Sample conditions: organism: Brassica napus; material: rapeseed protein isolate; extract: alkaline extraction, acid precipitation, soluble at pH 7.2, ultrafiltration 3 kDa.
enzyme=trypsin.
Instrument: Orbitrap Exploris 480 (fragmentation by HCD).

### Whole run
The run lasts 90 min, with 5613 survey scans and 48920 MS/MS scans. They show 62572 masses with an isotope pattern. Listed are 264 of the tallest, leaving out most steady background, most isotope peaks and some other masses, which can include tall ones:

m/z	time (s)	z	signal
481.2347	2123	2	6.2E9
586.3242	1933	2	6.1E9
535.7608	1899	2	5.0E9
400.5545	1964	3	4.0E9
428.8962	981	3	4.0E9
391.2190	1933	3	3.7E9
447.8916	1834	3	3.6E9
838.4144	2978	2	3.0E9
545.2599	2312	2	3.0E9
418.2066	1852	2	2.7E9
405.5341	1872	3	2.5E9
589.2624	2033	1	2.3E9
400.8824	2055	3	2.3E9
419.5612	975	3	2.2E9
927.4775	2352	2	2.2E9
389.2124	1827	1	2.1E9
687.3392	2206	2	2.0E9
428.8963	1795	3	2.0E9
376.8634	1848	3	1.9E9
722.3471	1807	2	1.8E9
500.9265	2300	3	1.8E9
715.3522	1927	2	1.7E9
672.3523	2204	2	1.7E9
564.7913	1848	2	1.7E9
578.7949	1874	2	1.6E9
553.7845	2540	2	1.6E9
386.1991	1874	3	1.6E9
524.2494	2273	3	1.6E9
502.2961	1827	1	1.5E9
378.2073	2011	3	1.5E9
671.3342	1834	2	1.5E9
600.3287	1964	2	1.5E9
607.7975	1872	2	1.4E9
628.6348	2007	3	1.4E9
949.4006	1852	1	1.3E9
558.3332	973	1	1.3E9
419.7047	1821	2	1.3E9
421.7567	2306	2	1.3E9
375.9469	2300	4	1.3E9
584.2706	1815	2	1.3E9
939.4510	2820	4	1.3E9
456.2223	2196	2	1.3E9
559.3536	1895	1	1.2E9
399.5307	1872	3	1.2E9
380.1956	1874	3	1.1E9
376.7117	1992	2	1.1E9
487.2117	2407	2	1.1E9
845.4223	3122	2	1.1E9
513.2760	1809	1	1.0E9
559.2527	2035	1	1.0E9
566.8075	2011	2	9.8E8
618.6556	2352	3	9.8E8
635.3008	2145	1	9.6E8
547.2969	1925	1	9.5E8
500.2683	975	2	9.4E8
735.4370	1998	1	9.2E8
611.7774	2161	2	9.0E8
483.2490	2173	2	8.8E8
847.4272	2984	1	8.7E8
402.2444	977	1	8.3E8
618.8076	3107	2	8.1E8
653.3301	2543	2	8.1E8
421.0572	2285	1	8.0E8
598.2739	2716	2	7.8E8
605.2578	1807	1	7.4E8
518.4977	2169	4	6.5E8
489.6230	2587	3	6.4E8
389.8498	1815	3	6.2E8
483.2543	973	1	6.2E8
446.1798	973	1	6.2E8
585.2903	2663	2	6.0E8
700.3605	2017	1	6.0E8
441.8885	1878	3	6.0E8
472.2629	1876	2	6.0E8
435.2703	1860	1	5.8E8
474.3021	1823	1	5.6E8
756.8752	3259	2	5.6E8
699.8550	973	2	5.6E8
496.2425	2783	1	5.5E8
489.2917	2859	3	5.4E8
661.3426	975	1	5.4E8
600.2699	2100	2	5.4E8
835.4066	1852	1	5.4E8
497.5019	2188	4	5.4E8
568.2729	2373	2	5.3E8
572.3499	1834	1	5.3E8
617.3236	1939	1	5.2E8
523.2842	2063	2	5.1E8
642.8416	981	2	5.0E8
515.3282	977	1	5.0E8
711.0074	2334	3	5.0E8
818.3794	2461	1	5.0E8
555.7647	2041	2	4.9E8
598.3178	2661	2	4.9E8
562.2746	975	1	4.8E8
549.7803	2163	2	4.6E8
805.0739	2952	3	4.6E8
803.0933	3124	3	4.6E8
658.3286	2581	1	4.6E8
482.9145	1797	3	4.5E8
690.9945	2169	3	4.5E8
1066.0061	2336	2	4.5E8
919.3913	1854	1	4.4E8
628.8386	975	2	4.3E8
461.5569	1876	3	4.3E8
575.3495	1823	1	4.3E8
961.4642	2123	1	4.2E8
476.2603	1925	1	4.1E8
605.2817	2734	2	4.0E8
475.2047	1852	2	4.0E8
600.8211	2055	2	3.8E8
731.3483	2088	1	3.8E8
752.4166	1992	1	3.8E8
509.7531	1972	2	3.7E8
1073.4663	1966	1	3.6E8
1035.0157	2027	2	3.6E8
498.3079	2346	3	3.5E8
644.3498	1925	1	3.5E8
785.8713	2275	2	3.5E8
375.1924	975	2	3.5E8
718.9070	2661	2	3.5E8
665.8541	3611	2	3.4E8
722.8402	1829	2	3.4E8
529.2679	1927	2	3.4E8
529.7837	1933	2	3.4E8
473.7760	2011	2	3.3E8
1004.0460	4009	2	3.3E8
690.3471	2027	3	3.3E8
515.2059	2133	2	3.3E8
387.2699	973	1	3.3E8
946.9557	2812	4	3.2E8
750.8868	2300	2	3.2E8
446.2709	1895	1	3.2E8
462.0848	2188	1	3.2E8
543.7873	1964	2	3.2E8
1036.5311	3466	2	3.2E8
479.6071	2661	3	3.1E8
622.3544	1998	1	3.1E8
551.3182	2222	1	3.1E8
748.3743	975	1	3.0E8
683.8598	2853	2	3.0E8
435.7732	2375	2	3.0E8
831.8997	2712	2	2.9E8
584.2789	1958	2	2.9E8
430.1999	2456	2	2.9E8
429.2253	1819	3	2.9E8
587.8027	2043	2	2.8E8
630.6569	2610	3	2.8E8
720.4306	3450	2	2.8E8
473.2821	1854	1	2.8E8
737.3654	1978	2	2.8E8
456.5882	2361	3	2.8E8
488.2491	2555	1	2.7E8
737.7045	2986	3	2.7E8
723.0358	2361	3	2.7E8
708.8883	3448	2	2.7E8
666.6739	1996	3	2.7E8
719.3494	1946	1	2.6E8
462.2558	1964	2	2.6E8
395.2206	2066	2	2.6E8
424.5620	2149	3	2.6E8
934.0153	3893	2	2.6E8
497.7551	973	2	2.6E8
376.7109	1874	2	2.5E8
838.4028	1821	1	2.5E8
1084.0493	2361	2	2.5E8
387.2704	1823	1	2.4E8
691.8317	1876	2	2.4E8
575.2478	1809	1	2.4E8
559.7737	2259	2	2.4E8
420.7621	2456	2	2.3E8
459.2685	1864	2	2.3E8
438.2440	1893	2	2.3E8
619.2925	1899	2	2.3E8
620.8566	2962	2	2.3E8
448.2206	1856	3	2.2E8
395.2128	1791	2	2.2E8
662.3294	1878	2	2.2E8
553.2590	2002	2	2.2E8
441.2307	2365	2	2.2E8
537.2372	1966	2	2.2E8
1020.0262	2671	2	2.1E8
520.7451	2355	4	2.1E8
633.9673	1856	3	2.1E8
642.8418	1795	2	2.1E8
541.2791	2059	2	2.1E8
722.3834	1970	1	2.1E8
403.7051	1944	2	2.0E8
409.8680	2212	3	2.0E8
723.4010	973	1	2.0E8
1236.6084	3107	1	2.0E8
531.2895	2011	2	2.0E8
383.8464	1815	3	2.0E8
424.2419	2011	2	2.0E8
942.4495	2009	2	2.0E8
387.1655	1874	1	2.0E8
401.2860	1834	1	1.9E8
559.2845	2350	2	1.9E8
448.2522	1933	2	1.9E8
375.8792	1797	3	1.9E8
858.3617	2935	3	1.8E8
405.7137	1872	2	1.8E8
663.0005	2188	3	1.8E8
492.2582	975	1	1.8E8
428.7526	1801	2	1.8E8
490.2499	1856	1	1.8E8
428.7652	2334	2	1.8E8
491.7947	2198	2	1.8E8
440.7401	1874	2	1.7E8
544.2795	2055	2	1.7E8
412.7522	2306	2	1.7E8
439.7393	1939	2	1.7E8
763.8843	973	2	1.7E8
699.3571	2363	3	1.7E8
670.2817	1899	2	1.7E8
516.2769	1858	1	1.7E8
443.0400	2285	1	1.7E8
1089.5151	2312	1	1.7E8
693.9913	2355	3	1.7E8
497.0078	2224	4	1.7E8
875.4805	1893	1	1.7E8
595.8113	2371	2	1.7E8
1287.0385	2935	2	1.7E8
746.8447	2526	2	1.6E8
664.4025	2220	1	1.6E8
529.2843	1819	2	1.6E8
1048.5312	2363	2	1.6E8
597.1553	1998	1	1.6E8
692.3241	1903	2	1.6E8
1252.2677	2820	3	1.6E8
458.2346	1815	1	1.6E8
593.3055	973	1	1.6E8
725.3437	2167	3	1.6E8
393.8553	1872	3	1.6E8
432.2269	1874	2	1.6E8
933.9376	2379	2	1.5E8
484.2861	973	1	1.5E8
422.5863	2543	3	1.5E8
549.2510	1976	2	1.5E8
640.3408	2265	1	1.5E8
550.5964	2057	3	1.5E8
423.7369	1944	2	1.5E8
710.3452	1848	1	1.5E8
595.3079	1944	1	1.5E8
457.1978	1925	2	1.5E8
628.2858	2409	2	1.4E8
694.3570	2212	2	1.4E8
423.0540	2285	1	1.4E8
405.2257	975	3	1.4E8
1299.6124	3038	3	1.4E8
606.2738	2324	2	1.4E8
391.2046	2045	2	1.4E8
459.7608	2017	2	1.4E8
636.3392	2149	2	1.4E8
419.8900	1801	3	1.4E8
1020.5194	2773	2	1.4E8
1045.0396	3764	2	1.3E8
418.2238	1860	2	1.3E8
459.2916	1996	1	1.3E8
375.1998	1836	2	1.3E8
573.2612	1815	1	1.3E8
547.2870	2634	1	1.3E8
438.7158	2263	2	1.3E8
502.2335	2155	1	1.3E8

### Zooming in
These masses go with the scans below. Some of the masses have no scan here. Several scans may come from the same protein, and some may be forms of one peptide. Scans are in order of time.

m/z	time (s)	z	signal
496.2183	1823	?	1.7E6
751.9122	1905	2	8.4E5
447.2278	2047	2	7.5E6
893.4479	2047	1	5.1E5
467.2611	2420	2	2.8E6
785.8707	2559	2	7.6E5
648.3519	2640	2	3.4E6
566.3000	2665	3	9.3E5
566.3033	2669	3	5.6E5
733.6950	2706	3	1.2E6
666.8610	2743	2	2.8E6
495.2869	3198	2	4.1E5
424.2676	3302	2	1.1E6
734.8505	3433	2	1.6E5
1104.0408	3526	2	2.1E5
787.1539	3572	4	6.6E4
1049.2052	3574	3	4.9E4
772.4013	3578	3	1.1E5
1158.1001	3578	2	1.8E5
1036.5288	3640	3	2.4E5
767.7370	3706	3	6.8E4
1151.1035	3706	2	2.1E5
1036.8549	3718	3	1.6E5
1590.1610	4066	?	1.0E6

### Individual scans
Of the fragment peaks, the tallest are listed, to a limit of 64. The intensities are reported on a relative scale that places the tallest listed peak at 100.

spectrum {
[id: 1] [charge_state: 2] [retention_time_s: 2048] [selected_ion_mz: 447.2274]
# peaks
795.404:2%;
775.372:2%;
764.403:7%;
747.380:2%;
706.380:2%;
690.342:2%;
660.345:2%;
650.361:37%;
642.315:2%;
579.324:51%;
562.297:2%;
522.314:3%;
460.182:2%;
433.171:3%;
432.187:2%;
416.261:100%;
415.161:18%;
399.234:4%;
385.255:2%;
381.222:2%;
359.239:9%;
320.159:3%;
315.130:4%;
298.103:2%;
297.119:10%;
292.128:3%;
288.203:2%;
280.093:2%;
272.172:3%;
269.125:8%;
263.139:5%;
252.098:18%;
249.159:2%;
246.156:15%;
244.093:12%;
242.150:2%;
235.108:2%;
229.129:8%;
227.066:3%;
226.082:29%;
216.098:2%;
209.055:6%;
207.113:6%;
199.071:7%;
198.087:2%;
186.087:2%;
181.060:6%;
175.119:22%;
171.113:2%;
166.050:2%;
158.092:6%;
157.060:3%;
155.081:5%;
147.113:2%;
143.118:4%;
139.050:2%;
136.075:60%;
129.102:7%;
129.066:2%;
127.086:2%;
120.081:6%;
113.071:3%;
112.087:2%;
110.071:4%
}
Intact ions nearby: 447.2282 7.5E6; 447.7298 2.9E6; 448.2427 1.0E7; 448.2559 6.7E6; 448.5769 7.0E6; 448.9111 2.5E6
Top hit: ENAYGLAR
Confidence in the match: 99%
Annotated peaks:
- 175.119: y1
- 246.156: y2
- 359.239: y3
- 416.261: y4
- 579.324: y5
- 650.361: y6
- 764.403: y7
- 244.093: b2
- 315.130: b3
- 158.092: y1-17
- 229.129: y2-17
- 399.234: y4-17
- 562.297: y5-17
- 747.380: y7-17
- 226.082: b2-18
- 227.066: b2-17
- 297.119: b3-18
- 298.103: b3-17
- 460.182: b4-18
- 216.098: a2
- 143.118: int. GL-28
- 171.113: int. GL
- 186.087: int. NA
- 207.113: int. AY-28
- 235.108: int. AY
- 242.150: int. GLA
- 292.128: int. AYG
- 112.087: imm(R-17)
- 136.075: imm(Y)

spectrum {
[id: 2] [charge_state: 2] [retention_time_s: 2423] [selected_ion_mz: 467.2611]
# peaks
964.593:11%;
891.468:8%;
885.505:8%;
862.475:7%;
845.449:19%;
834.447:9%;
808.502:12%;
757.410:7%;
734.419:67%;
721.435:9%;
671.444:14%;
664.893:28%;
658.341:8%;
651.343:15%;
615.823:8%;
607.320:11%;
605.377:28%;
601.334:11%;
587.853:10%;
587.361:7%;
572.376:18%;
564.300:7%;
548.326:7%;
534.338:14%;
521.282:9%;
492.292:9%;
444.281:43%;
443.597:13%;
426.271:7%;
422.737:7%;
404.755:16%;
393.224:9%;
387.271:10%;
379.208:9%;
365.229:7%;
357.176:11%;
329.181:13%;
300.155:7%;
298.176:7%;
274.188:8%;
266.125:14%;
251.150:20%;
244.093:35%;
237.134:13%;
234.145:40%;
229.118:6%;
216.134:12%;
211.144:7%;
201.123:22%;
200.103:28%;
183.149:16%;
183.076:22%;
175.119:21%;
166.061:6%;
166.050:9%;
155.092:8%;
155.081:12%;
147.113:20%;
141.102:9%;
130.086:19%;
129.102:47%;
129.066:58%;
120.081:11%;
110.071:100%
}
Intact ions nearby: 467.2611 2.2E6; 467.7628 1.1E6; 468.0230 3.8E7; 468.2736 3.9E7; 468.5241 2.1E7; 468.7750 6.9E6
Top hit: AQEAFLVR
Confidence in the match: 98%
Annotated peaks:
- 175.119: y1
- 274.188: y2
- 387.271: y3
- 534.338: y4
- 605.377: y5
- 734.419: y6
- 862.475: y7
- 200.103: b2
- 845.449: y7-17
- 422.737: y7-18^2
- 183.076: b2-17
- 120.081: imm(F)
Apparently also in the isolation window: AGADILHQVGVHVKPISK (4+), giving b2 129.066, y1 147.113, y2 234.145, y4 444.281, y5 572.376, y6 671.444, y7 808.502, y9 964.593

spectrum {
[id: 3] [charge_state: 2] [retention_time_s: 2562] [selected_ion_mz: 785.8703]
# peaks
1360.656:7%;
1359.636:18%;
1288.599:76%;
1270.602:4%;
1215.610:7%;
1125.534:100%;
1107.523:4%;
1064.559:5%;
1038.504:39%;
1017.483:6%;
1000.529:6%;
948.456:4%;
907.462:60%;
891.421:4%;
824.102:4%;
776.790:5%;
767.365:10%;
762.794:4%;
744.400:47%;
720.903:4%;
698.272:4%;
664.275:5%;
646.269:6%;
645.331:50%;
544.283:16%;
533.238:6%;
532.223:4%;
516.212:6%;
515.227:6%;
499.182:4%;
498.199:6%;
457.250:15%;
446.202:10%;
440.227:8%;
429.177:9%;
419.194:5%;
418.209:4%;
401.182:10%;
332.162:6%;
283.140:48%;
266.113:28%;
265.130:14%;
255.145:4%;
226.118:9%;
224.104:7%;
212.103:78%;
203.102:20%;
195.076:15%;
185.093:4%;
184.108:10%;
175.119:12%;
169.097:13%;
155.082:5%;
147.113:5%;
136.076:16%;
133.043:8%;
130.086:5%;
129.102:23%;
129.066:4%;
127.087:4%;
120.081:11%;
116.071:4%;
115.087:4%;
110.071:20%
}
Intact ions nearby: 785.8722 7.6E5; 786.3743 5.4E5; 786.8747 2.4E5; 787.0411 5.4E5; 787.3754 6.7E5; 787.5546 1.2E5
Top hit: NPAYSMYVTSPNAR
Confidence in the match: 99%
Annotated peaks:
- 175.119: y1
- 457.250: y4
- 544.283: y5
- 645.331: y6
- 744.400: y7
- 907.462: y8
- 1038.504: y9
- 1125.534: y10
- 1288.599: y11
- 1359.636: y12
- 212.103: b2
- 283.140: b3
- 446.202: b4
- 533.238: b5
- 664.275: b6
- 440.227: y4-17
- 1107.523: y10-18
- 195.076: b2-17
- 265.130: b3-18
- 266.113: b3-17
- 429.177: b4-17
- 515.227: b5-18
- 516.212: b5-17
- 646.269: b6-18
- 184.108: a2
- 255.145: a3
- 418.209: a4
- 169.097: int. PA
- 185.093: int. SP
- 332.162: int. PAY
- 419.194: int. PAYS
- 136.076: imm(Y)

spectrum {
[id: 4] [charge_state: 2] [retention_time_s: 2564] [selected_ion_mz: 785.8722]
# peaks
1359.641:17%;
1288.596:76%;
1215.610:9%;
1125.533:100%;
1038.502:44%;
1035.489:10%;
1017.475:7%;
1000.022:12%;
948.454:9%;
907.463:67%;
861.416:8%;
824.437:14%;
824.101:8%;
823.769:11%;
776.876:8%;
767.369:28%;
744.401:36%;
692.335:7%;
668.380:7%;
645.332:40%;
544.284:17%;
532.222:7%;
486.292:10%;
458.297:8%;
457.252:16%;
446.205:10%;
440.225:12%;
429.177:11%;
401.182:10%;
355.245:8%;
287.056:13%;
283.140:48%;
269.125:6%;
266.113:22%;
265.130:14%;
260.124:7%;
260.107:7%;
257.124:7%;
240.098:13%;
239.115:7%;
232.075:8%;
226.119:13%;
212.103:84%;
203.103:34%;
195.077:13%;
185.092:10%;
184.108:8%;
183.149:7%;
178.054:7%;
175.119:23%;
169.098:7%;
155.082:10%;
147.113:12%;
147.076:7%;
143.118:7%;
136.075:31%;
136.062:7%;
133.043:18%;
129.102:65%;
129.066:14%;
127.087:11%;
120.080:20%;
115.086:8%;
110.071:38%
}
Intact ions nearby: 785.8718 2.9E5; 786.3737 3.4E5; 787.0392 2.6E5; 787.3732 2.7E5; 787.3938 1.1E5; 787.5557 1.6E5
Same precursor as scan 3 and at about the same time. The peaks in common include scan 3's y5, y6, y7, y8, y9, y10, y11 and y12.
Top hit: NPAYSMYVTSPNAR
Confidence in the match: 99%
Annotated peaks:
- 175.119: y1
- 457.252: y4
- 544.284: y5
- 645.332: y6
- 744.401: y7
- 907.463: y8
- 1038.502: y9
- 1125.533: y10
- 1288.596: y11
- 1359.641: y12
- 212.103: b2
- 283.140: b3
- 446.205: b4
- 440.225: y4-17
- 195.077: b2-17
- 265.130: b3-18
- 266.113: b3-17
- 429.177: b4-17
- 184.108: a2
- 169.098: int. PA
- 185.092: int. SP
- 136.075: imm(Y)

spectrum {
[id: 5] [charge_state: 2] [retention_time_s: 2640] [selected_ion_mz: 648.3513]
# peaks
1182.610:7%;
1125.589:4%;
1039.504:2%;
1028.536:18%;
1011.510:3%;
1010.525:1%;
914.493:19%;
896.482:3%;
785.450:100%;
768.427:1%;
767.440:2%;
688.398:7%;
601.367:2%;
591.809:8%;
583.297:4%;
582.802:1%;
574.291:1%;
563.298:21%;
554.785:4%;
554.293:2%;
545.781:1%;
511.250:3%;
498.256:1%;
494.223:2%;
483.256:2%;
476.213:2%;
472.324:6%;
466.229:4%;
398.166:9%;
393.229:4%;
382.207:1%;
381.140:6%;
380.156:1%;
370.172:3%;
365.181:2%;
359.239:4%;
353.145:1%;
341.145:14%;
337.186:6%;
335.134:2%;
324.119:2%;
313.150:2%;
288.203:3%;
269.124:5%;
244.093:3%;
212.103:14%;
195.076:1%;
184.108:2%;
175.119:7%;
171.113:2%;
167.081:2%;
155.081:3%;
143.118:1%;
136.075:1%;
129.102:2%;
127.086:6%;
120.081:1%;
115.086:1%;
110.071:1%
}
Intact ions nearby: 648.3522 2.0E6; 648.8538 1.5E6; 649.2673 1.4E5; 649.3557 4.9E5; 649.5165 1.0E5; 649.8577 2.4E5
Top hit: IGPNEPSELAIR
Confidence in the match: 99%
Annotated peaks:
- 175.119: y1
- 288.203: y2
- 359.239: y3
- 472.324: y4
- 601.367: y5
- 688.398: y6
- 785.450: y7
- 393.229: y7^2
- 914.493: y8
- 1028.536: y9
- 1125.589: y10
- 563.298: y10^2
- 1182.610: y11
- 591.809: y11^2
- 171.113: b2
- 382.207: b4
- 511.250: b5
- 767.440: y7-18
- 768.427: y7-17
- 896.482: y8-18
- 1010.525: y9-18
- 1011.510: y9-17
- 554.293: y10-18^2
- 554.785: y10-17^2
- 582.802: y11-18^2
- 583.297: y11-17^2
- 365.181: b4-17
- 494.223: b5-17
- 143.118: a2
- 483.256: a5
- 127.086: int. GP-28
- 155.081: int. GP
- 184.108: int. PN-28
- 212.103: int. PN
- 244.093: int. NE
- 269.124: int. GPN
- 341.145: int. PNE
- 398.166: int. GPNE
- 498.256: int. PSELA

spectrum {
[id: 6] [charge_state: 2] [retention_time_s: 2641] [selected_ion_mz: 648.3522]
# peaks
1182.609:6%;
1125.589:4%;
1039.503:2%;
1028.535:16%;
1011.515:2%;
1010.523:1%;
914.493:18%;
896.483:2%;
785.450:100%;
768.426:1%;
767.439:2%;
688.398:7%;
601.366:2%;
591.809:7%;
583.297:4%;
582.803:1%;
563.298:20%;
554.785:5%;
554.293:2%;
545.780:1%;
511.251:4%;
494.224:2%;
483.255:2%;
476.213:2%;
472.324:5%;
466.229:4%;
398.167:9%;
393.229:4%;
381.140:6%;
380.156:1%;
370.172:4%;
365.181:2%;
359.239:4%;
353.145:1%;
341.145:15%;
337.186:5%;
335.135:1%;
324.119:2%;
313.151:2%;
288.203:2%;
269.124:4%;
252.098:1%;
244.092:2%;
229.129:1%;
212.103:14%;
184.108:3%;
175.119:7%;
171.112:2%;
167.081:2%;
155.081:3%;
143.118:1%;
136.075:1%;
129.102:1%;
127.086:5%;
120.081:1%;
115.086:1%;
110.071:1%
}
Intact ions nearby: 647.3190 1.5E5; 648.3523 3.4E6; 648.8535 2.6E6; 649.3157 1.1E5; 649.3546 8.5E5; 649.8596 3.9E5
Same precursor as scan 5 and at about the same time. Shared peaks include scan 5's y7, y7^2, y8, y9, y10, y10^2, y11 and y11^2.
Top hit: IGPNEPSELAIR
Confidence in the match: 99%
Annotated peaks:
- 175.119: y1
- 288.203: y2
- 359.239: y3
- 472.324: y4
- 601.366: y5
- 688.398: y6
- 785.450: y7
- 393.229: y7^2
- 914.493: y8
- 1028.535: y9
- 1125.589: y10
- 563.298: y10^2
- 1182.609: y11
- 591.809: y11^2
- 171.112: b2
- 511.251: b5
- 767.439: y7-18
- 768.426: y7-17
- 896.483: y8-18
- 1010.523: y9-18
- 1011.515: y9-17
- 554.293: y10-18^2
- 554.785: y10-17^2
- 582.803: y11-18^2
- 583.297: y11-17^2
- 365.181: b4-17
- 494.224: b5-17
- 143.118: a2
- 483.255: a5
- 127.086: int. GP-28
- 155.081: int. GP
- 184.108: int. PN-28
- 212.103: int. PN
- 244.092: int. NE
- 269.124: int. GPN
- 341.145: int. PNE
- 398.167: int. GPNE

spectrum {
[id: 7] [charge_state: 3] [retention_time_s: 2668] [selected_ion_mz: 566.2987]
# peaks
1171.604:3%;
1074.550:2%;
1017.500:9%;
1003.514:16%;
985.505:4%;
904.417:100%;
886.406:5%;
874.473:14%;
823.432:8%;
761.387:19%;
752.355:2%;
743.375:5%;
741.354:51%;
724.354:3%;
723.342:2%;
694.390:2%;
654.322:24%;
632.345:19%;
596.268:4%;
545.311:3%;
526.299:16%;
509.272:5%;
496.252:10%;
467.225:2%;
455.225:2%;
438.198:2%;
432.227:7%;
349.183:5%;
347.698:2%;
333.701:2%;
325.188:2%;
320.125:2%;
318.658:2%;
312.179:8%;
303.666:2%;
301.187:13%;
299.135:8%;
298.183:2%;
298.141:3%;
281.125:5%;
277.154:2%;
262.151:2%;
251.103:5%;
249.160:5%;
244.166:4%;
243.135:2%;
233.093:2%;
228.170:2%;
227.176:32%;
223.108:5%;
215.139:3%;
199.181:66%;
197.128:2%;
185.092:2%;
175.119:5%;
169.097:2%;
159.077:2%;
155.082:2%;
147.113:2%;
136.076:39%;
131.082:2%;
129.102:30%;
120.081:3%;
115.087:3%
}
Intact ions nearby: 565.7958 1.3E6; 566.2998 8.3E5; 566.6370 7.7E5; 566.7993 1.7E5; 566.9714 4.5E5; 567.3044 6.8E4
Top hit: VKPSNPAELESLMGPK
Confidence in the match: 90%
Annotated peaks:
- 147.113: y1
- 244.166: y2
- 301.187: y3
- 432.227: y4
- 545.311: y5
- 632.345: y6
- 761.387: y7
- 874.473: y8
- 1003.514: y9
- 1074.550: y10
- 1171.604: y11
- 228.170: b2
- 526.299: b5
- 312.179: b6^2
- 694.390: b7
- 347.698: b7^2
- 823.432: b8
- 129.102: y1-18
- 743.375: y7-18
- 985.505: y9-18
- 509.272: b5-17
- 303.666: b6-17^2
- 281.125: int. PSN-18
- 298.141: int. PAE
- 299.135: int. PSN
- 467.225: int. PSNPA
- 596.268: int. PSNPAE

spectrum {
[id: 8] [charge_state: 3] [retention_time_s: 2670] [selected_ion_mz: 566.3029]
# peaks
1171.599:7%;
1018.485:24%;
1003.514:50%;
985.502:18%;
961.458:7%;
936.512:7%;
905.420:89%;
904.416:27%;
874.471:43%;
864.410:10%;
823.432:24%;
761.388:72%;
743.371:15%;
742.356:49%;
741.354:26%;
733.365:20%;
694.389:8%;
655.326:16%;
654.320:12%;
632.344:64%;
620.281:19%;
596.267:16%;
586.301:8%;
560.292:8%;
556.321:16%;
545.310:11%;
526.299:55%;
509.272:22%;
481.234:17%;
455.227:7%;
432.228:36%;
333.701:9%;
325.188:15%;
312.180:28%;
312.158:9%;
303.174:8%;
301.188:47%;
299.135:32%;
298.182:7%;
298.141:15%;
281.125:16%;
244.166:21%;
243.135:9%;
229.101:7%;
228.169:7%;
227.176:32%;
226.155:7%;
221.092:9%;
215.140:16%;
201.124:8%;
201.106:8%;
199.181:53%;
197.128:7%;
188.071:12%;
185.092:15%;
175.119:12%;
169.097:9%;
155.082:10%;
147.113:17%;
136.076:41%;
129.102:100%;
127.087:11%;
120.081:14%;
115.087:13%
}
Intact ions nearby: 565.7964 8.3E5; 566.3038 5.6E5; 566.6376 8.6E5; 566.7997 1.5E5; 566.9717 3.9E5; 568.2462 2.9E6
The same precursor as scan 7 and at about the same time. Recurring here: scan 7's y3, y4, y5, y6, y7, y8, y9 and y11.
Top hit: VKPSNPAELESLMGPK
Confidence in the match: 99%
Annotated peaks:
- 147.113: y1
- 244.166: y2
- 301.188: y3
- 432.228: y4
- 545.310: y5
- 632.344: y6
- 761.388: y7
- 874.471: y8
- 1003.514: y9
- 1171.599: y11
- 586.301: y11^2
- 228.169: b2
- 526.299: b5
- 312.180: b6^2
- 694.389: b7
- 823.432: b8
- 936.512: b9
- 129.102: y1-18
- 226.155: y2-18
- 743.371: y7-18
- 985.502: y9-18
- 509.272: b5-17
- 303.174: b6-18^2
- 127.087: int. GP-28
- 155.082: int. GP
- 169.097: int. PA
- 185.092: int. PS
- 201.124: int. SL
- 215.140: int. EL-28
- 243.135: int. EL
- 281.125: int. PSN-18
- 298.141: int. PAE
- 299.135: int. PSN
- 596.267: int. PSNPAE

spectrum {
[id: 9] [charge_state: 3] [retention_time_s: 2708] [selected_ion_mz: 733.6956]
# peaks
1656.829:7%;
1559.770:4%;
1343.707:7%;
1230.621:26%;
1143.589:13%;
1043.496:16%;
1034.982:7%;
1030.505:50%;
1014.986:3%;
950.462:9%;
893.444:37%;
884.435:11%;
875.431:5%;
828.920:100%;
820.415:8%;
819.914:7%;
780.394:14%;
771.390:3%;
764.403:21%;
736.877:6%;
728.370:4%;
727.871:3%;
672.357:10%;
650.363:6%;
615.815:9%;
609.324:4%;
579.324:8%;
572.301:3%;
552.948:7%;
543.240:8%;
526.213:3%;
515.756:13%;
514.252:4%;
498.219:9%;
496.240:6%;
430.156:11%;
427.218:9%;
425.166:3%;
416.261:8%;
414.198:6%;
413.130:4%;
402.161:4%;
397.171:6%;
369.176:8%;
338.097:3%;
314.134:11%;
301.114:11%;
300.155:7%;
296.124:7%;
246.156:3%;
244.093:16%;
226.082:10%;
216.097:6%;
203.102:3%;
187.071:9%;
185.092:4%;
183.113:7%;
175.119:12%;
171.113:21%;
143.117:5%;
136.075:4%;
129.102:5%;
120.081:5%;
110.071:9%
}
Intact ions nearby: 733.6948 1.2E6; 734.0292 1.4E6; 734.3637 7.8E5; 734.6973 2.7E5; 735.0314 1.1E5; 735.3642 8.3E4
Against scan 1, this peptide measures about 1305.62 Da heavier. Recurring here: that scan's y1, y2, y4, y5, y6 and y7.
Top hit: IGENEPSELSIHENAYGLAR
Confidence in the match: 99%
Annotated peaks:
- 175.119: y1
- 246.156: y2
- 416.261: y4
- 579.324: y5
- 650.363: y6
- 764.403: y7
- 893.444: y8
- 1030.505: y9
- 515.756: y9^2
- 1143.589: y10
- 572.301: y10^2
- 1230.621: y11
- 615.815: y11^2
- 1343.707: y12
- 672.357: y12^2
- 736.877: y13^2
- 1559.770: y14
- 780.394: y14^2
- 1656.829: y15
- 828.920: y15^2
- 950.462: y17^2
- 1014.986: y18^2
- 1043.496: y19^2
- 171.113: b2
- 300.155: b3
- 414.198: b4
- 543.240: b5
- 875.431: y8-18
- 727.871: y13-18^2
- 728.370: y13-17^2
- 771.390: y14-18^2
- 819.914: y15-18^2
- 884.435: y16-18^2
- 1034.982: y19-17^2
- 397.171: b4-17
- 526.213: b5-17
- 143.117: a2
- 185.092: int. PS
- 187.071: int. GE
- 216.097: int. EN-28
- 226.082: int. EN-18
- 244.093: int. EN
- 296.124: int. EPS-18
- 301.114: int. GEN
- 314.134: int. EPS
- 427.218: int. PSEL
- 430.156: int. GENE
- 514.252: int. PSELS
- 110.071: imm(H)
- 136.075: imm(Y)
- 820.415: y15-18^2+i

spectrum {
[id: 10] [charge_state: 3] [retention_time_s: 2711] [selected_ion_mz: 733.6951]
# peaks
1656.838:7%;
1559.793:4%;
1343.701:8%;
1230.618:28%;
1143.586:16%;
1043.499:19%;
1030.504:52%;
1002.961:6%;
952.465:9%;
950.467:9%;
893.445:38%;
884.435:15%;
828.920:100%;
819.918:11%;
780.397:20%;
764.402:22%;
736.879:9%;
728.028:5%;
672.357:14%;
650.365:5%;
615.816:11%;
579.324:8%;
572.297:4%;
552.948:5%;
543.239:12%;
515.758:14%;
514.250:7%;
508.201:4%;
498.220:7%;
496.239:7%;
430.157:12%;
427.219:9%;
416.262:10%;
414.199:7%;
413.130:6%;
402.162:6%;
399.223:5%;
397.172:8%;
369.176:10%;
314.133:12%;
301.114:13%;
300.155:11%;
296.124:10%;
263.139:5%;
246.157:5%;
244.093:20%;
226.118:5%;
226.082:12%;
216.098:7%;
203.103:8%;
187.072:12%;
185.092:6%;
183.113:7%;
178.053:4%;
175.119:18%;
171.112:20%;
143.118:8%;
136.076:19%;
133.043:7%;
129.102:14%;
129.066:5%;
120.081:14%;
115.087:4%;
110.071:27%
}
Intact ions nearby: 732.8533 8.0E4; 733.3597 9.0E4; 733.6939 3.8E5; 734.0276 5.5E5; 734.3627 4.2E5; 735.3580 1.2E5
Same precursor as scan 9 and at about the same time. The peaks in common include scan 9's y12^2, y13^2, y14, y14^2, y15, y15^2, y17^2 and y19^2.
Top hit: IGENEPSELSIHENAYGLAR
Confidence in the match: 99%
Annotated peaks:
- 175.119: y1
- 246.157: y2
- 416.262: y4
- 579.324: y5
- 650.365: y6
- 764.402: y7
- 893.445: y8
- 1030.504: y9
- 515.758: y9^2
- 1143.586: y10
- 572.297: y10^2
- 1230.618: y11
- 615.816: y11^2
- 1343.701: y12
- 672.357: y12^2
- 736.879: y13^2
- 1559.793: y14
- 780.397: y14^2
- 1656.838: y15
- 828.920: y15^2
- 950.467: y17^2
- 1043.499: y19^2
- 171.112: b2
- 300.155: b3
- 414.199: b4
- 543.239: b5
- 819.918: y15-18^2
- 884.435: y16-18^2
- 397.172: b4-17
- 143.118: a2
- 728.028: p-17^3
- 185.092: int. PS
- 187.072: int. GE
- 216.098: int. EN-28
- 226.082: int. EN-18
- 244.093: int. EN
- 296.124: int. EPS-18
- 301.114: int. GEN
- 314.133: int. EPS
- 427.219: int. PSEL
- 430.157: int. GENE
- 514.250: int. PSELS
- 110.071: imm(H)
- 136.076: imm(Y)

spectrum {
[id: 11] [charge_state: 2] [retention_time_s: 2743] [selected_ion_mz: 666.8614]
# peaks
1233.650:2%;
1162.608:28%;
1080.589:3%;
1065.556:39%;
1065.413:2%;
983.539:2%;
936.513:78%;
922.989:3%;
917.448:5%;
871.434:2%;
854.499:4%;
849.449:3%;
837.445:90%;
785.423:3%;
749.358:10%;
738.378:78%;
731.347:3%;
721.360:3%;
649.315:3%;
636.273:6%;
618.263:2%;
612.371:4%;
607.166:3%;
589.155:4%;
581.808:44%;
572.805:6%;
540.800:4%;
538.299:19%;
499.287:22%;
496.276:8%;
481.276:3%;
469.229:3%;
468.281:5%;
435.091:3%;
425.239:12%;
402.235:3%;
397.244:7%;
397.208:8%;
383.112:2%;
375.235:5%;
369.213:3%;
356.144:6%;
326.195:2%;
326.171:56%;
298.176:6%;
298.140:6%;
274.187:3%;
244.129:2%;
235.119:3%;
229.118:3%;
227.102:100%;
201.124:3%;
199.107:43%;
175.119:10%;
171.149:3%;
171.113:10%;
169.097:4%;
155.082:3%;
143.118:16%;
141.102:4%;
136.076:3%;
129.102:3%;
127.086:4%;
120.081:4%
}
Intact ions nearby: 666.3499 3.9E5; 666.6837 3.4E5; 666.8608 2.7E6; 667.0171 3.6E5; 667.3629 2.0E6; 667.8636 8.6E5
Top hit: VAPEVVAEYTVR
Confidence in the match: 99%
Annotated peaks:
- 175.119: y1
- 274.187: y2
- 375.235: y3
- 538.299: y4
- 738.378: y6
- 837.445: y7
- 936.513: y8
- 1065.556: y9
- 1162.608: y10
- 581.808: y10^2
- 1233.650: y11
- 171.113: b2
- 397.208: b4
- 496.276: b5
- 572.805: y10-18^2
- 143.118: a2
- 369.213: a4
- 468.281: a5
- 141.102: int. AP-28
- 169.097: int. AP
- 199.107: int. PE-28
- 201.124: int. TV
- 227.102: int. PE
- 229.118: int. EV
- 298.140: int. APE
- 326.171: int. PEV
- 425.239: int. PEVV
- 136.076: imm(Y)

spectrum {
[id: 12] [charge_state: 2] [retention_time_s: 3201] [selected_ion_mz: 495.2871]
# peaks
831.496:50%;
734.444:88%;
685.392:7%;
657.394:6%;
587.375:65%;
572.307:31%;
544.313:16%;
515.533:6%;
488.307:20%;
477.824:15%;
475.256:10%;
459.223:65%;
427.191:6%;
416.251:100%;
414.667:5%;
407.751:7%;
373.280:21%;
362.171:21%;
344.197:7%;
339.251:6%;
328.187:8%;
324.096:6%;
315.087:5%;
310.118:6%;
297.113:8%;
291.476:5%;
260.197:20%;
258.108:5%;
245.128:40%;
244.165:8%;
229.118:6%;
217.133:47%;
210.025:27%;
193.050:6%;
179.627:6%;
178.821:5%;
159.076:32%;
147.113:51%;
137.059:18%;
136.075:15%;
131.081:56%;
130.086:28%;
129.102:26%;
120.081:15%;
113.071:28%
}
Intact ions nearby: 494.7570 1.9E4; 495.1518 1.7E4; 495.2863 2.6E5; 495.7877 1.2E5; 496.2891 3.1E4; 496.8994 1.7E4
Top hit: GTPFVDILK
Confidence in the match: 99%
Annotated peaks:
- 147.113: y1
- 260.197: y2
- 373.280: y3
- 488.307: y4
- 587.375: y5
- 734.444: y6
- 831.496: y7
- 416.251: y7^2
- 159.076: b2
- 129.102: y1-18
- 130.086: y1-17
- 131.081: a2
- 217.133: int. PF-28
- 229.118: int. DI
- 245.128: int. PF
- 328.187: int. VDI
- 344.197: int. PFV
- 362.171: int. FVD
- 459.223: int. PFVD
- 475.256: int. FVDI
- 572.307: int. PFVDI
- 685.392: int. PFVDIL
- 120.081: imm(F)

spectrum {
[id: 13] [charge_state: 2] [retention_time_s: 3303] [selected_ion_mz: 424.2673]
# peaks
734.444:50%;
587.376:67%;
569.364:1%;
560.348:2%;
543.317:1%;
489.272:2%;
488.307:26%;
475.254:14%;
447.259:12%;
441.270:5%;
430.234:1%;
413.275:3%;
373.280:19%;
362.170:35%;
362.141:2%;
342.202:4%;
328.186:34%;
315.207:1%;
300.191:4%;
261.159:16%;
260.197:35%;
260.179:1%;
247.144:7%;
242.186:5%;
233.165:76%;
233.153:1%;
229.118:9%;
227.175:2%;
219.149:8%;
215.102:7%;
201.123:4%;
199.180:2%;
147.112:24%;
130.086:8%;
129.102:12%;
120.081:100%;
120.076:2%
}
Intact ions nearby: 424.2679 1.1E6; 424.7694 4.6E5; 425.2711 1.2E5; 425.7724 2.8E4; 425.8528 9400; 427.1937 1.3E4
Top hit: LFVDILK
Confidence in the match: 95%
Annotated peaks:
- 147.112: y1
- 260.197: y2
- 373.280: y3
- 488.307: y4
- 587.376: y5
- 734.444: y6
- 261.159: b2
- 475.254: b4
- 129.102: y1-18
- 130.086: y1-17
- 242.186: y2-18
- 569.364: y5-18
- 233.165: a2
- 447.259: a4
- 199.180: int. IL-28
- 201.123: int. DI-28
- 215.102: int. VD
- 219.149: int. FV-28
- 227.175: int. IL
- 229.118: int. DI
- 247.144: int. FV
- 328.186: int. VDI
- 342.202: int. DIL
- 362.170: int. FVD
- 441.270: int. VDIL
- 120.081: imm(F)

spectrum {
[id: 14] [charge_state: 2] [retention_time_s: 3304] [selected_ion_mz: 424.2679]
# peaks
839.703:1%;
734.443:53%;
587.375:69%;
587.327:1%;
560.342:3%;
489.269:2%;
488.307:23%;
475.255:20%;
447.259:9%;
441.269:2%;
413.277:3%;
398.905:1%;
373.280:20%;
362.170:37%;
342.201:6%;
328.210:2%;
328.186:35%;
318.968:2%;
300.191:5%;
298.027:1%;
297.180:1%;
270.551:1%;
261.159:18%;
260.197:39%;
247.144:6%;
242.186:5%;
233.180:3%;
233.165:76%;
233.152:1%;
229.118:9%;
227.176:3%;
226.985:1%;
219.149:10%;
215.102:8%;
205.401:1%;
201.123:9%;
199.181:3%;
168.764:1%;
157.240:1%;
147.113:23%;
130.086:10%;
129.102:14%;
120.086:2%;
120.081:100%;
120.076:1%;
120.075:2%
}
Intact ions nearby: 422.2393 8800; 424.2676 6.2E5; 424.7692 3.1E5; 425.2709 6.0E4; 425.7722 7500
The same precursor as scan 13 and at about the same time. The peaks in common include that scan's b2, b4, y1, y2, y3, y4, y5 and y6.
Top hit: LFVDILK
Confidence in the match: 95%
Annotated peaks:
- 147.113: y1
- 260.197: y2
- 373.280: y3
- 488.307: y4
- 587.375: y5
- 734.443: y6
- 261.159: b2
- 475.255: b4
- 129.102: y1-18
- 130.086: y1-17
- 242.186: y2-18
- 233.165: a2
- 447.259: a4
- 199.181: int. IL-28
- 201.123: int. DI-28
- 215.102: int. VD
- 219.149: int. FV-28
- 227.176: int. IL
- 229.118: int. DI
- 247.144: int. FV
- 328.186: int. VDI
- 342.201: int. DIL
- 362.170: int. FVD
- 441.269: int. VDIL
- 120.081: imm(F)

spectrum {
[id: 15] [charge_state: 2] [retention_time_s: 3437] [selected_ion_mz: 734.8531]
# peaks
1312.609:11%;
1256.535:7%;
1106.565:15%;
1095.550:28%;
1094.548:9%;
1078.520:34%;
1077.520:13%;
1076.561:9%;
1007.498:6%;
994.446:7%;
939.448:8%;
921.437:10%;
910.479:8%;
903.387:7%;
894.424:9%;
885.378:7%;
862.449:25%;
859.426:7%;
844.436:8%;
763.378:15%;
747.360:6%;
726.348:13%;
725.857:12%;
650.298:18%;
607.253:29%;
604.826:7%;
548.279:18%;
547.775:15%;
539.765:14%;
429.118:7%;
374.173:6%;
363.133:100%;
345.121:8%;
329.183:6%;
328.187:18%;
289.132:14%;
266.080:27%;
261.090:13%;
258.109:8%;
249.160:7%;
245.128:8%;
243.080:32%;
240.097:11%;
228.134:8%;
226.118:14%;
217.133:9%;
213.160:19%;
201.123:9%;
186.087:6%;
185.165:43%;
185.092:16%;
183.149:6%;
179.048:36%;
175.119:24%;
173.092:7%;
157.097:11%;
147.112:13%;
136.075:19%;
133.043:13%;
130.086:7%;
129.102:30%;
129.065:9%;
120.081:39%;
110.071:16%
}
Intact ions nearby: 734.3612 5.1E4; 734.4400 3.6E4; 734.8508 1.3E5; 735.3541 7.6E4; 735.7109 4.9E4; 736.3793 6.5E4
Top hit: VLDFC[+57.0215]KVPFPSC[+57.0215]
Confidence in the match: 99%
Annotated peaks:
- 179.048: y1
- 266.080: y2
- 363.133: y3
- 607.253: y5
- 994.446: y8
- 1256.535: y10
- 213.160: b2
- 328.187: b3
- 763.378: b6
- 862.449: b7
- 1106.565: b9
- 345.121: y3-18
- 844.436: b7-18
- 185.165: a2
- 157.097: int. PS-28
- 185.092: int. PS
- 217.133: int. PF-28
- 245.128: int. PF
- 289.132: int. C[+57.0215]K
- 120.081: imm(F)
- 133.043: imm(C(cam))

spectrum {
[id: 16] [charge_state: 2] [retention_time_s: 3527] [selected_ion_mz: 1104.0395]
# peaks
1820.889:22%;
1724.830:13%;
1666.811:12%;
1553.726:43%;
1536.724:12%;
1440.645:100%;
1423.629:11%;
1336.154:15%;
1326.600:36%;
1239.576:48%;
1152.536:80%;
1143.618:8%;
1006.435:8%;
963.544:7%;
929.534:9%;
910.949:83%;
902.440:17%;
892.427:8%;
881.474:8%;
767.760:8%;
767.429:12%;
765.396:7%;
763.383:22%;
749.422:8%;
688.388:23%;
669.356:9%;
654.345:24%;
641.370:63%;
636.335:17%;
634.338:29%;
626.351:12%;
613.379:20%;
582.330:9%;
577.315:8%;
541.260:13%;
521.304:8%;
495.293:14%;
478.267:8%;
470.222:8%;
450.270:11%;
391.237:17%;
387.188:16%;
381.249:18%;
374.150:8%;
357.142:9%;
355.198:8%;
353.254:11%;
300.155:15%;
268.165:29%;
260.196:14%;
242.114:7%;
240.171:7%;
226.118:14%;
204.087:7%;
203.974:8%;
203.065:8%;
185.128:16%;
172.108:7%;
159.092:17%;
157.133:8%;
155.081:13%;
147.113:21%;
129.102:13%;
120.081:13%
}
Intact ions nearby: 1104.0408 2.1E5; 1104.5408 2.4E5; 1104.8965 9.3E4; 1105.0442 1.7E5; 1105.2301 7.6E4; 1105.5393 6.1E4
Top hit: LADSPGLINSSPYEEGWMIK
Confidence in the match: 99%
Annotated peaks:
- 147.113: y1
- 260.196: y2
- 391.237: y3
- 577.315: y4
- 634.338: y5
- 763.383: y6
- 892.427: y7
- 1152.536: y9
- 1239.576: y10
- 1326.600: y11
- 1440.645: y12
- 1553.726: y13
- 1666.811: y14
- 1820.889: y16
- 910.949: y16^2
- 185.128: b2
- 300.155: b3
- 387.188: b4
- 541.260: b6
- 654.345: b7
- 767.429: b8
- 881.474: b9
- 129.102: y1-18
- 1423.629: y12-17
- 902.440: y16-17^2
- 636.335: b7-18
- 749.422: b8-18
- 157.133: a2
- 626.351: a7
- 155.081: int. PG
- 203.065: int. DS
- 242.114: int. SPG
- 268.165: int. PGL
- 355.198: int. SPGL
- 357.142: int. DSPG
- 381.249: int. PGLI
- 495.293: int. PGLIN
- 159.092: imm(W)

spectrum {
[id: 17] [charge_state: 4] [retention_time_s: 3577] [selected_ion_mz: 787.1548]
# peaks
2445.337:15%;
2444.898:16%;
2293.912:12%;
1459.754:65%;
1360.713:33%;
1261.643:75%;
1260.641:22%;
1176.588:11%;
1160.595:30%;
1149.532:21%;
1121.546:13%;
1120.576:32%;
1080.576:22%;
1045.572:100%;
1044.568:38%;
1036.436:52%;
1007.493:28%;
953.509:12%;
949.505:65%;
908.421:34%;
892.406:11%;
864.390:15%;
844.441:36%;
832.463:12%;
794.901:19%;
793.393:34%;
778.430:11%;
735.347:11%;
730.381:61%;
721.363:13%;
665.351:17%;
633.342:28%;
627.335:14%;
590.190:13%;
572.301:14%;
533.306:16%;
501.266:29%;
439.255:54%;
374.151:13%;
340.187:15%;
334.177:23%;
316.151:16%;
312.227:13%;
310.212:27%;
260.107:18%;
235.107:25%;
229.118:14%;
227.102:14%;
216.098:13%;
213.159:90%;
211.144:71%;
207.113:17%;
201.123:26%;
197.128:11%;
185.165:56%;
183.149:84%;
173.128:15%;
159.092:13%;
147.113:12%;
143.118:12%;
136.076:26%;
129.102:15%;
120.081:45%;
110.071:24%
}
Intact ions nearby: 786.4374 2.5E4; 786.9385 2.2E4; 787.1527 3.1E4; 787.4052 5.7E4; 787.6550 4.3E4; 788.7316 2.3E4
Top hit: YAVIC[+57.0215]QEN[+0.9840]GLVPIVEPEILVDGSHDIHK
Confidence in the match: 85%
Annotated peaks:
- 147.113: y1
- 793.393: y7
- 908.421: y8
- 1007.493: y9
- 1120.576: y10
- 1459.754: y13
- 730.381: y13^2
- 794.901: y14^2
- 844.441: y15^2
- 949.505: y17^2
- 633.342: y17^3
- 235.107: b2
- 334.177: b3
- 735.347: b6
- 864.390: b7
- 1036.436: b9
- 1149.532: b10
- 129.102: y1-18
- 1261.643: y23-17^2
- 207.113: a2
- 310.212: int. LVP
- 340.187: int. PEI
- 439.255: int. PIVE
- 665.351: int. PIVEPE
- 110.071: imm(H)
- 136.076: imm(Y)

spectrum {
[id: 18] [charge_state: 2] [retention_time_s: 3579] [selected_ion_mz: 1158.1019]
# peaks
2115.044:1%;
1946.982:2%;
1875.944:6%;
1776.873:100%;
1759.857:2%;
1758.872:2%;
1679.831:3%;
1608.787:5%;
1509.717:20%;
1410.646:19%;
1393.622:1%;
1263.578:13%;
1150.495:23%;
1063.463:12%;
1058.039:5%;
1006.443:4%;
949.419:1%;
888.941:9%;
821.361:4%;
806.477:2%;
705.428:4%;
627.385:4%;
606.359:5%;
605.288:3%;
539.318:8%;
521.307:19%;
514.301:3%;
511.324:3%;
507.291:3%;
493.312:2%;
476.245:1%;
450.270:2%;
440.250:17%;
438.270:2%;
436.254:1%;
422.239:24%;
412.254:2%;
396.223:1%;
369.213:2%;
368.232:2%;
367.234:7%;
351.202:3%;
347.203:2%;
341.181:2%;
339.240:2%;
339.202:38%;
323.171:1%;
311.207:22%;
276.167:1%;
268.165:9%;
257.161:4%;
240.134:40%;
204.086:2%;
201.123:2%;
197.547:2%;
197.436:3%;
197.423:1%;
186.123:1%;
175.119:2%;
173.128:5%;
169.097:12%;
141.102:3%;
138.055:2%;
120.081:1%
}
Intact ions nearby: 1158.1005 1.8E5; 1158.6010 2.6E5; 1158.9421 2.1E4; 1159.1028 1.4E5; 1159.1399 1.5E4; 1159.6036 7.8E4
Top hit: TVPAAVPAVVFLSGGQSEEEATR
Confidence in the match: 99%
Annotated peaks:
- 175.119: y1
- 276.167: y2
- 347.203: y3
- 476.245: y4
- 605.288: y5
- 821.361: y7
- 949.419: y8
- 1006.443: y9
- 1063.463: y10
- 1150.495: y11
- 1263.578: y12
- 1410.646: y13
- 1509.717: y14
- 1608.787: y15
- 1679.831: y16
- 1776.873: y17
- 888.941: y17^2
- 1875.944: y18
- 1946.982: y19
- 1058.039: y21^2
- 201.123: b2
- 369.213: b4
- 440.250: b5
- 539.318: b6
- 806.477: b9
- 1393.622: y13-17
- 1758.872: y17-18
- 1759.857: y17-17
- 351.202: b4-18
- 422.239: b5-18
- 521.307: b6-18
- 173.128: a2
- 412.254: a5
- 511.324: a6
- 141.102: int. PA-28
- 169.097: int. PA
- 240.134: int. PAA
- 268.165: int. VPA
- 339.202: int. VPAA
- 367.234: int. VPAV
- 436.254: int. PAAVP
- 507.291: int. PAAVPA
- 514.301: int. PAVVF
- 627.385: int. PAVVFL
- 120.081: imm(F)

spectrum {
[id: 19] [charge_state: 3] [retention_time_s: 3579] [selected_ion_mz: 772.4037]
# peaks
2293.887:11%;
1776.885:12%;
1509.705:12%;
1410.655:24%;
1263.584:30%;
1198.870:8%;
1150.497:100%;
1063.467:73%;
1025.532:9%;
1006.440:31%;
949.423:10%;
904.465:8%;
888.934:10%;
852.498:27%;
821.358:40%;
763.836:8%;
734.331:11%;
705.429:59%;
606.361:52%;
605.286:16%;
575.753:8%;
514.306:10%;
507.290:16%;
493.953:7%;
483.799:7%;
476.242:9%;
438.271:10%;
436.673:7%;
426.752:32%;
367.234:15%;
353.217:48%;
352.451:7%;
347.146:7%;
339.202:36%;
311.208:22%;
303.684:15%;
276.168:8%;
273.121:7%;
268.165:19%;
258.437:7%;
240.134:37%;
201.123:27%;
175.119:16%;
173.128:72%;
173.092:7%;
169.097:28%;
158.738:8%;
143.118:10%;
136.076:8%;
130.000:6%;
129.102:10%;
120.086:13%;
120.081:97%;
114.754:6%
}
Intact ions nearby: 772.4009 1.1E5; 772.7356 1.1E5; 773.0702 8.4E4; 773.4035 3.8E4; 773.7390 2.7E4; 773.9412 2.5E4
Same neutral mass as scan 18, at another charge and at about the same time. The peaks in common include scan 18's y9, y10, y11, y12, y13, y14, y17 and y17^2.
Top hit: TVPAAVPAVVFLSGGQSEEEATR
Confidence in the match: 99%
Annotated peaks:
- 175.119: y1
- 276.168: y2
- 476.242: y4
- 605.286: y5
- 734.331: y6
- 821.358: y7
- 949.423: y8
- 1006.440: y9
- 1063.467: y10
- 1150.497: y11
- 575.753: y11^2
- 1263.584: y12
- 1410.655: y13
- 1509.705: y14
- 1776.885: y17
- 888.934: y17^2
- 201.123: b2
- 173.128: a2
- 169.097: int. PA
- 173.092: int. AT
- 240.134: int. PAA
- 268.165: int. VPA
- 273.121: int. GQS
- 339.202: int. VPAA
- 367.234: int. VPAV
- 507.290: int. PAAVPA
- 514.306: int. PAVVF
- 120.081: imm(F)

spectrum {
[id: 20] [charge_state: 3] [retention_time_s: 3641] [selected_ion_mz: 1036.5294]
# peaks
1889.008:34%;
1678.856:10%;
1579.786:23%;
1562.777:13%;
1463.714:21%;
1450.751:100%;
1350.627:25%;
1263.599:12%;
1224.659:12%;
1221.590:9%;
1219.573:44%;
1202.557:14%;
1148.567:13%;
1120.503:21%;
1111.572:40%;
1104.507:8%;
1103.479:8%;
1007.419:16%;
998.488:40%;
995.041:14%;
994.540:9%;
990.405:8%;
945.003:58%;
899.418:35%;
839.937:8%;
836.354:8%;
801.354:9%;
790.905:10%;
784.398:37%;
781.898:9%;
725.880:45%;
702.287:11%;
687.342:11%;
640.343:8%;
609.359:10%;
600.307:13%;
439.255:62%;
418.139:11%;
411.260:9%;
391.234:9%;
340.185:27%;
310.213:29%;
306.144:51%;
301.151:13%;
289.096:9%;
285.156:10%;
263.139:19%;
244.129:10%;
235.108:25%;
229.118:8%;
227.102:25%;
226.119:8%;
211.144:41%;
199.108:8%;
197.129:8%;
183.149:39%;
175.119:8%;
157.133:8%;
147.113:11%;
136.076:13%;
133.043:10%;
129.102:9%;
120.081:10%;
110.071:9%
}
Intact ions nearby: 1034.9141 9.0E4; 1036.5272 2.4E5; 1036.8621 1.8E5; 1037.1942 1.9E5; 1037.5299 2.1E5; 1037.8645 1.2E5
Top hit: YAAIC[+57.0215]QENGLVPIVEPEILVDGSHDIQK
Confidence in the match: 99%
Annotated peaks:
- 147.113: y1
- 640.343: y5
- 784.398: y7
- 899.418: y8
- 998.488: y9
- 1111.572: y10
- 1224.659: y11
- 1450.751: y13
- 725.880: y13^2
- 1579.786: y14
- 1678.856: y15
- 839.937: y15^2
- 1889.008: y17
- 945.003: y17^2
- 994.540: y18^2
- 235.108: b2
- 306.144: b3
- 836.354: b7
- 1007.419: b9
- 1120.503: b10
- 1219.573: b11
- 129.102: y1-18
- 1562.777: y14-17
- 781.898: y14-17^2
- 990.405: b9-17
- 1103.479: b10-17
- 1202.557: b11-17
- 183.149: int. PI-28
- 197.129: int. VP
- 199.108: int. EP-28
- 211.144: int. PI
- 227.102: int. EP
- 229.118: int. VE
- 285.156: int. NGL
- 289.096: int. C[+57.0215]Q
- 310.213: int. LVP
- 340.185: int. PEI
- 418.139: int. C[+57.0215]QE
- 439.255: int. PIVE
- 110.071: imm(H)
- 133.043: imm(C(cam))
- 136.076: imm(Y)
- 995.041: y18^2+i

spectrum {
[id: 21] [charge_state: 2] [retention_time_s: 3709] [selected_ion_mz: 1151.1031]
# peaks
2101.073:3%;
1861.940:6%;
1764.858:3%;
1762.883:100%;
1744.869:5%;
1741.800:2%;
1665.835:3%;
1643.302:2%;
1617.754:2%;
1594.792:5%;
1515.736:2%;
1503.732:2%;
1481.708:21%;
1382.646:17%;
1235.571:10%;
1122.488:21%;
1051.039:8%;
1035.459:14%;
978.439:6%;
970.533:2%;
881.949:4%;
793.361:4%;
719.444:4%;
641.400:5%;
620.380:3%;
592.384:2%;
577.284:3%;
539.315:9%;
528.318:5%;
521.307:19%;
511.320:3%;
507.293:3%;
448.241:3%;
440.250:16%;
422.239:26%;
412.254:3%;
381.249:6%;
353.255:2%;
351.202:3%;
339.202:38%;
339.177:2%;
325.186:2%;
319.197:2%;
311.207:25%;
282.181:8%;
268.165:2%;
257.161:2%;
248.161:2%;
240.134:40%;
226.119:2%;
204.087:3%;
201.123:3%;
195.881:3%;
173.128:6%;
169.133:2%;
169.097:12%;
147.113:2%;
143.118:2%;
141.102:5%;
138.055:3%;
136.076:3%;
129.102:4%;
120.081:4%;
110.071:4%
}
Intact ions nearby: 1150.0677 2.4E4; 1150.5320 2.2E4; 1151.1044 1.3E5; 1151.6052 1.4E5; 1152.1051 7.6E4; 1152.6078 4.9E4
Top hit: TVPAAVPAIVFLSGGQSEEEATK
Confidence in the match: 99%
Annotated peaks:
- 147.113: y1
- 248.161: y2
- 319.197: y3
- 448.241: y4
- 577.284: y5
- 793.361: y7
- 978.439: y9
- 1035.459: y10
- 1122.488: y11
- 1235.571: y12
- 1382.646: y13
- 1481.708: y14
- 1594.792: y15
- 1665.835: y16
- 1762.883: y17
- 881.949: y17^2
- 1861.940: y18
- 2101.073: y21
- 1051.039: y21^2
- 201.123: b2
- 440.250: b5
- 539.315: b6
- 129.102: y1-18
- 1744.869: y17-18
- 351.202: b4-18
- 422.239: b5-18
- 521.307: b6-18
- 173.128: a2
- 412.254: a5
- 511.320: a6
- 141.102: int. PA-28
- 169.097: int. PA
- 240.134: int. PAA
- 268.165: int. VPA
- 282.181: int. PAI
- 339.202: int. VPAA
- 381.249: int. VPAI
- 507.293: int. PAAVPA
- 528.318: int. PAIVF
- 641.400: int. PAIVFL
- 120.081: imm(F)

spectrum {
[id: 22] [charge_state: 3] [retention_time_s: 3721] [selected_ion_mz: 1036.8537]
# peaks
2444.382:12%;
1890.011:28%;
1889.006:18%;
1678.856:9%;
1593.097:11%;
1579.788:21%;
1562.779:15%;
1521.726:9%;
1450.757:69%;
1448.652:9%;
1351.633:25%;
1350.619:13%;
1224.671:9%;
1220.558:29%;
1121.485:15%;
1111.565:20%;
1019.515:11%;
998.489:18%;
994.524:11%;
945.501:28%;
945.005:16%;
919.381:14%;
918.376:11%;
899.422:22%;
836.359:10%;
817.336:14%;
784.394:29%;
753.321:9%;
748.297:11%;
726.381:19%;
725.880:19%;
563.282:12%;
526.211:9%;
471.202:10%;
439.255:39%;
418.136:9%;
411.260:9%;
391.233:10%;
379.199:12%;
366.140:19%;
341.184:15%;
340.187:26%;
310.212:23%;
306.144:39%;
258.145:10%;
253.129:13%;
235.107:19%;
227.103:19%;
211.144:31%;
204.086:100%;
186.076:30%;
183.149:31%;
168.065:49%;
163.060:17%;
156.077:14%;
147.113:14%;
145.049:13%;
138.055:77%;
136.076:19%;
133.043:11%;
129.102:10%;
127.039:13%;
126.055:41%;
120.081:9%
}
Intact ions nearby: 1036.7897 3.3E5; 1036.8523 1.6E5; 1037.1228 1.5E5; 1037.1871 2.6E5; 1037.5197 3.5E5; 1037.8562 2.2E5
Compared with scan 20, this peptide measures about 0.97 Da heavier. Shared peaks include scan 20's y11, y13, y13^2, y14, y15, y17, y17^2 and y18^2. Moved by the same mass: that scan's b10 to 1121.485, b11 to 1220.558.
Top hit: YAAIC[+57.0215]QEN[+0.9840]GLVPIVEPEILVDGSHDIQK
Confidence in the match: 95%
Annotated peaks:
- 147.113: y1
- 784.394: y7
- 899.422: y8
- 998.489: y9
- 1111.565: y10
- 1224.671: y11
- 1450.757: y13
- 725.880: y13^2
- 1579.788: y14
- 1678.856: y15
- 1889.006: y17
- 945.005: y17^2
- 994.524: y18^2
- 235.107: b2
- 306.144: b3
- 836.359: b7
- 1121.485: b10
- 1220.558: b11
- 129.102: y1-18
- 258.145: y2-17
- 1562.779: y14-17
- 310.212: int. LVP
- 340.187: int. PEI
- 418.136: int. C[+57.0215]QE
- 439.255: int. PIVE
- 133.043: imm(C(cam))
- 136.076: imm(Y)
- 726.381: y13^2+i
- 945.501: y17^2+i
- 1890.011: y17+i

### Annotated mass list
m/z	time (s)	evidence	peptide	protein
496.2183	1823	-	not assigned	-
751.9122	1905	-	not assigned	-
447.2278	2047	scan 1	ENAYGLAR	Fructose-bisphosphate aldolase (A0A078FFZ8)
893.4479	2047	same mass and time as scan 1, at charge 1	ENAYGLAR	Fructose-bisphosphate aldolase (A0A078FFZ8)
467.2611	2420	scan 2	AQEAFLVR	a variant or close relative of Fructose-bisphosphate aldolase (A0A078FFZ8)
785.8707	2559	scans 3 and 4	NPAYSMYVTSPNAR	hypothetical protein (A0A816K0Z5)
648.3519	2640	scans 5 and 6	IGPNEPSELAIR	a variant or close relative of Fructose-bisphosphate aldolase (A0A078FFZ8)
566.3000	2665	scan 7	VKPSNPAELESLMGPK	Glycine cleavage system H protein (A0A816ZQ22)
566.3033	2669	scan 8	VKPSNPAELESLMGPK	Glycine cleavage system H protein (A0A816ZQ22)
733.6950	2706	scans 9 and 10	IGENEPSELSIHENAYGLAR	Fructose-bisphosphate aldolase (A0A078FFZ8)
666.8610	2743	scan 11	VAPEVVAEYTVR	a variant or close relative of Fructose-bisphosphate aldolase (A0A078FFZ8)
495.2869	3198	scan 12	GTPFVDILK	a variant or close relative of Fructose-bisphosphate aldolase (A0A078FFZ8)
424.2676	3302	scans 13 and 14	LFVDILK	Fructose-bisphosphate aldolase (A0A078FFZ8)
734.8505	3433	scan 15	VLDFC[+57.0215]KVPFPSC[+57.0215]	hypothetical protein (A0A816K0Z5)
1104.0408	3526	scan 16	LADSPGLINSSPYEEGWMIK	Glycine cleavage system H protein (A0A816ZQ22)
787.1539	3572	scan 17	YAVIC[+57.0215]QEN[+0.9840]GLVPIVEPEILVDGSHDIHK	Fructose-bisphosphate aldolase (A0A078FFZ8)
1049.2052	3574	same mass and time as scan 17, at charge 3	YAVIC[+57.0215]QEN[+0.9840]GLVPIVEPEILVDGSHDIHK	Fructose-bisphosphate aldolase (A0A078FFZ8)
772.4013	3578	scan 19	TVPAAVPAVVFLSGGQSEEEATR	a variant or close relative of Fructose-bisphosphate aldolase (A0A078FFZ8)
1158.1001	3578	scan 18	TVPAAVPAVVFLSGGQSEEEATR	a variant or close relative of Fructose-bisphosphate aldolase (A0A078FFZ8)
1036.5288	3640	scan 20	YAAIC[+57.0215]QENGLVPIVEPEILVDGSHDIQK	a variant or close relative of Fructose-bisphosphate aldolase (A0A078FFZ8)
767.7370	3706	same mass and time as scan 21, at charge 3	TVPAAVPAIVFLSGGQSEEEATK	Fructose-bisphosphate aldolase (A0A078FFZ8)
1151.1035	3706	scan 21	TVPAAVPAIVFLSGGQSEEEATK	Fructose-bisphosphate aldolase (A0A078FFZ8)
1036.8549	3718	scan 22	YAAIC[+57.0215]QEN[+0.9840]GLVPIVEPEILVDGSHDIQK	a variant or close relative of Fructose-bisphosphate aldolase (A0A078FFZ8)
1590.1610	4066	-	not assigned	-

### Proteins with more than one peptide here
- Scans 1, 2, 5, 6, 9, 10, 11, 12, 13, 14, 17, 18, 19, 20, 21 and 22: 11 peptides of Fructose-bisphosphate aldolase (BnaC06g14270D, A0A078FFZ8) or of its close relatives.
- Scans 3, 4 and 15: 2 peptides of hypothetical protein (DARMORV10_C04P44890.1, A0A816K0Z5). These scans cover residues 106-119 and 121-132 of its 132 residues.
- Scans 7, 8 and 16: 2 peptides of Glycine cleavage system H protein (DARMORV10_A08P08950.1, A0A816ZQ22). These scans cover residues 118-153 of its 166 residues.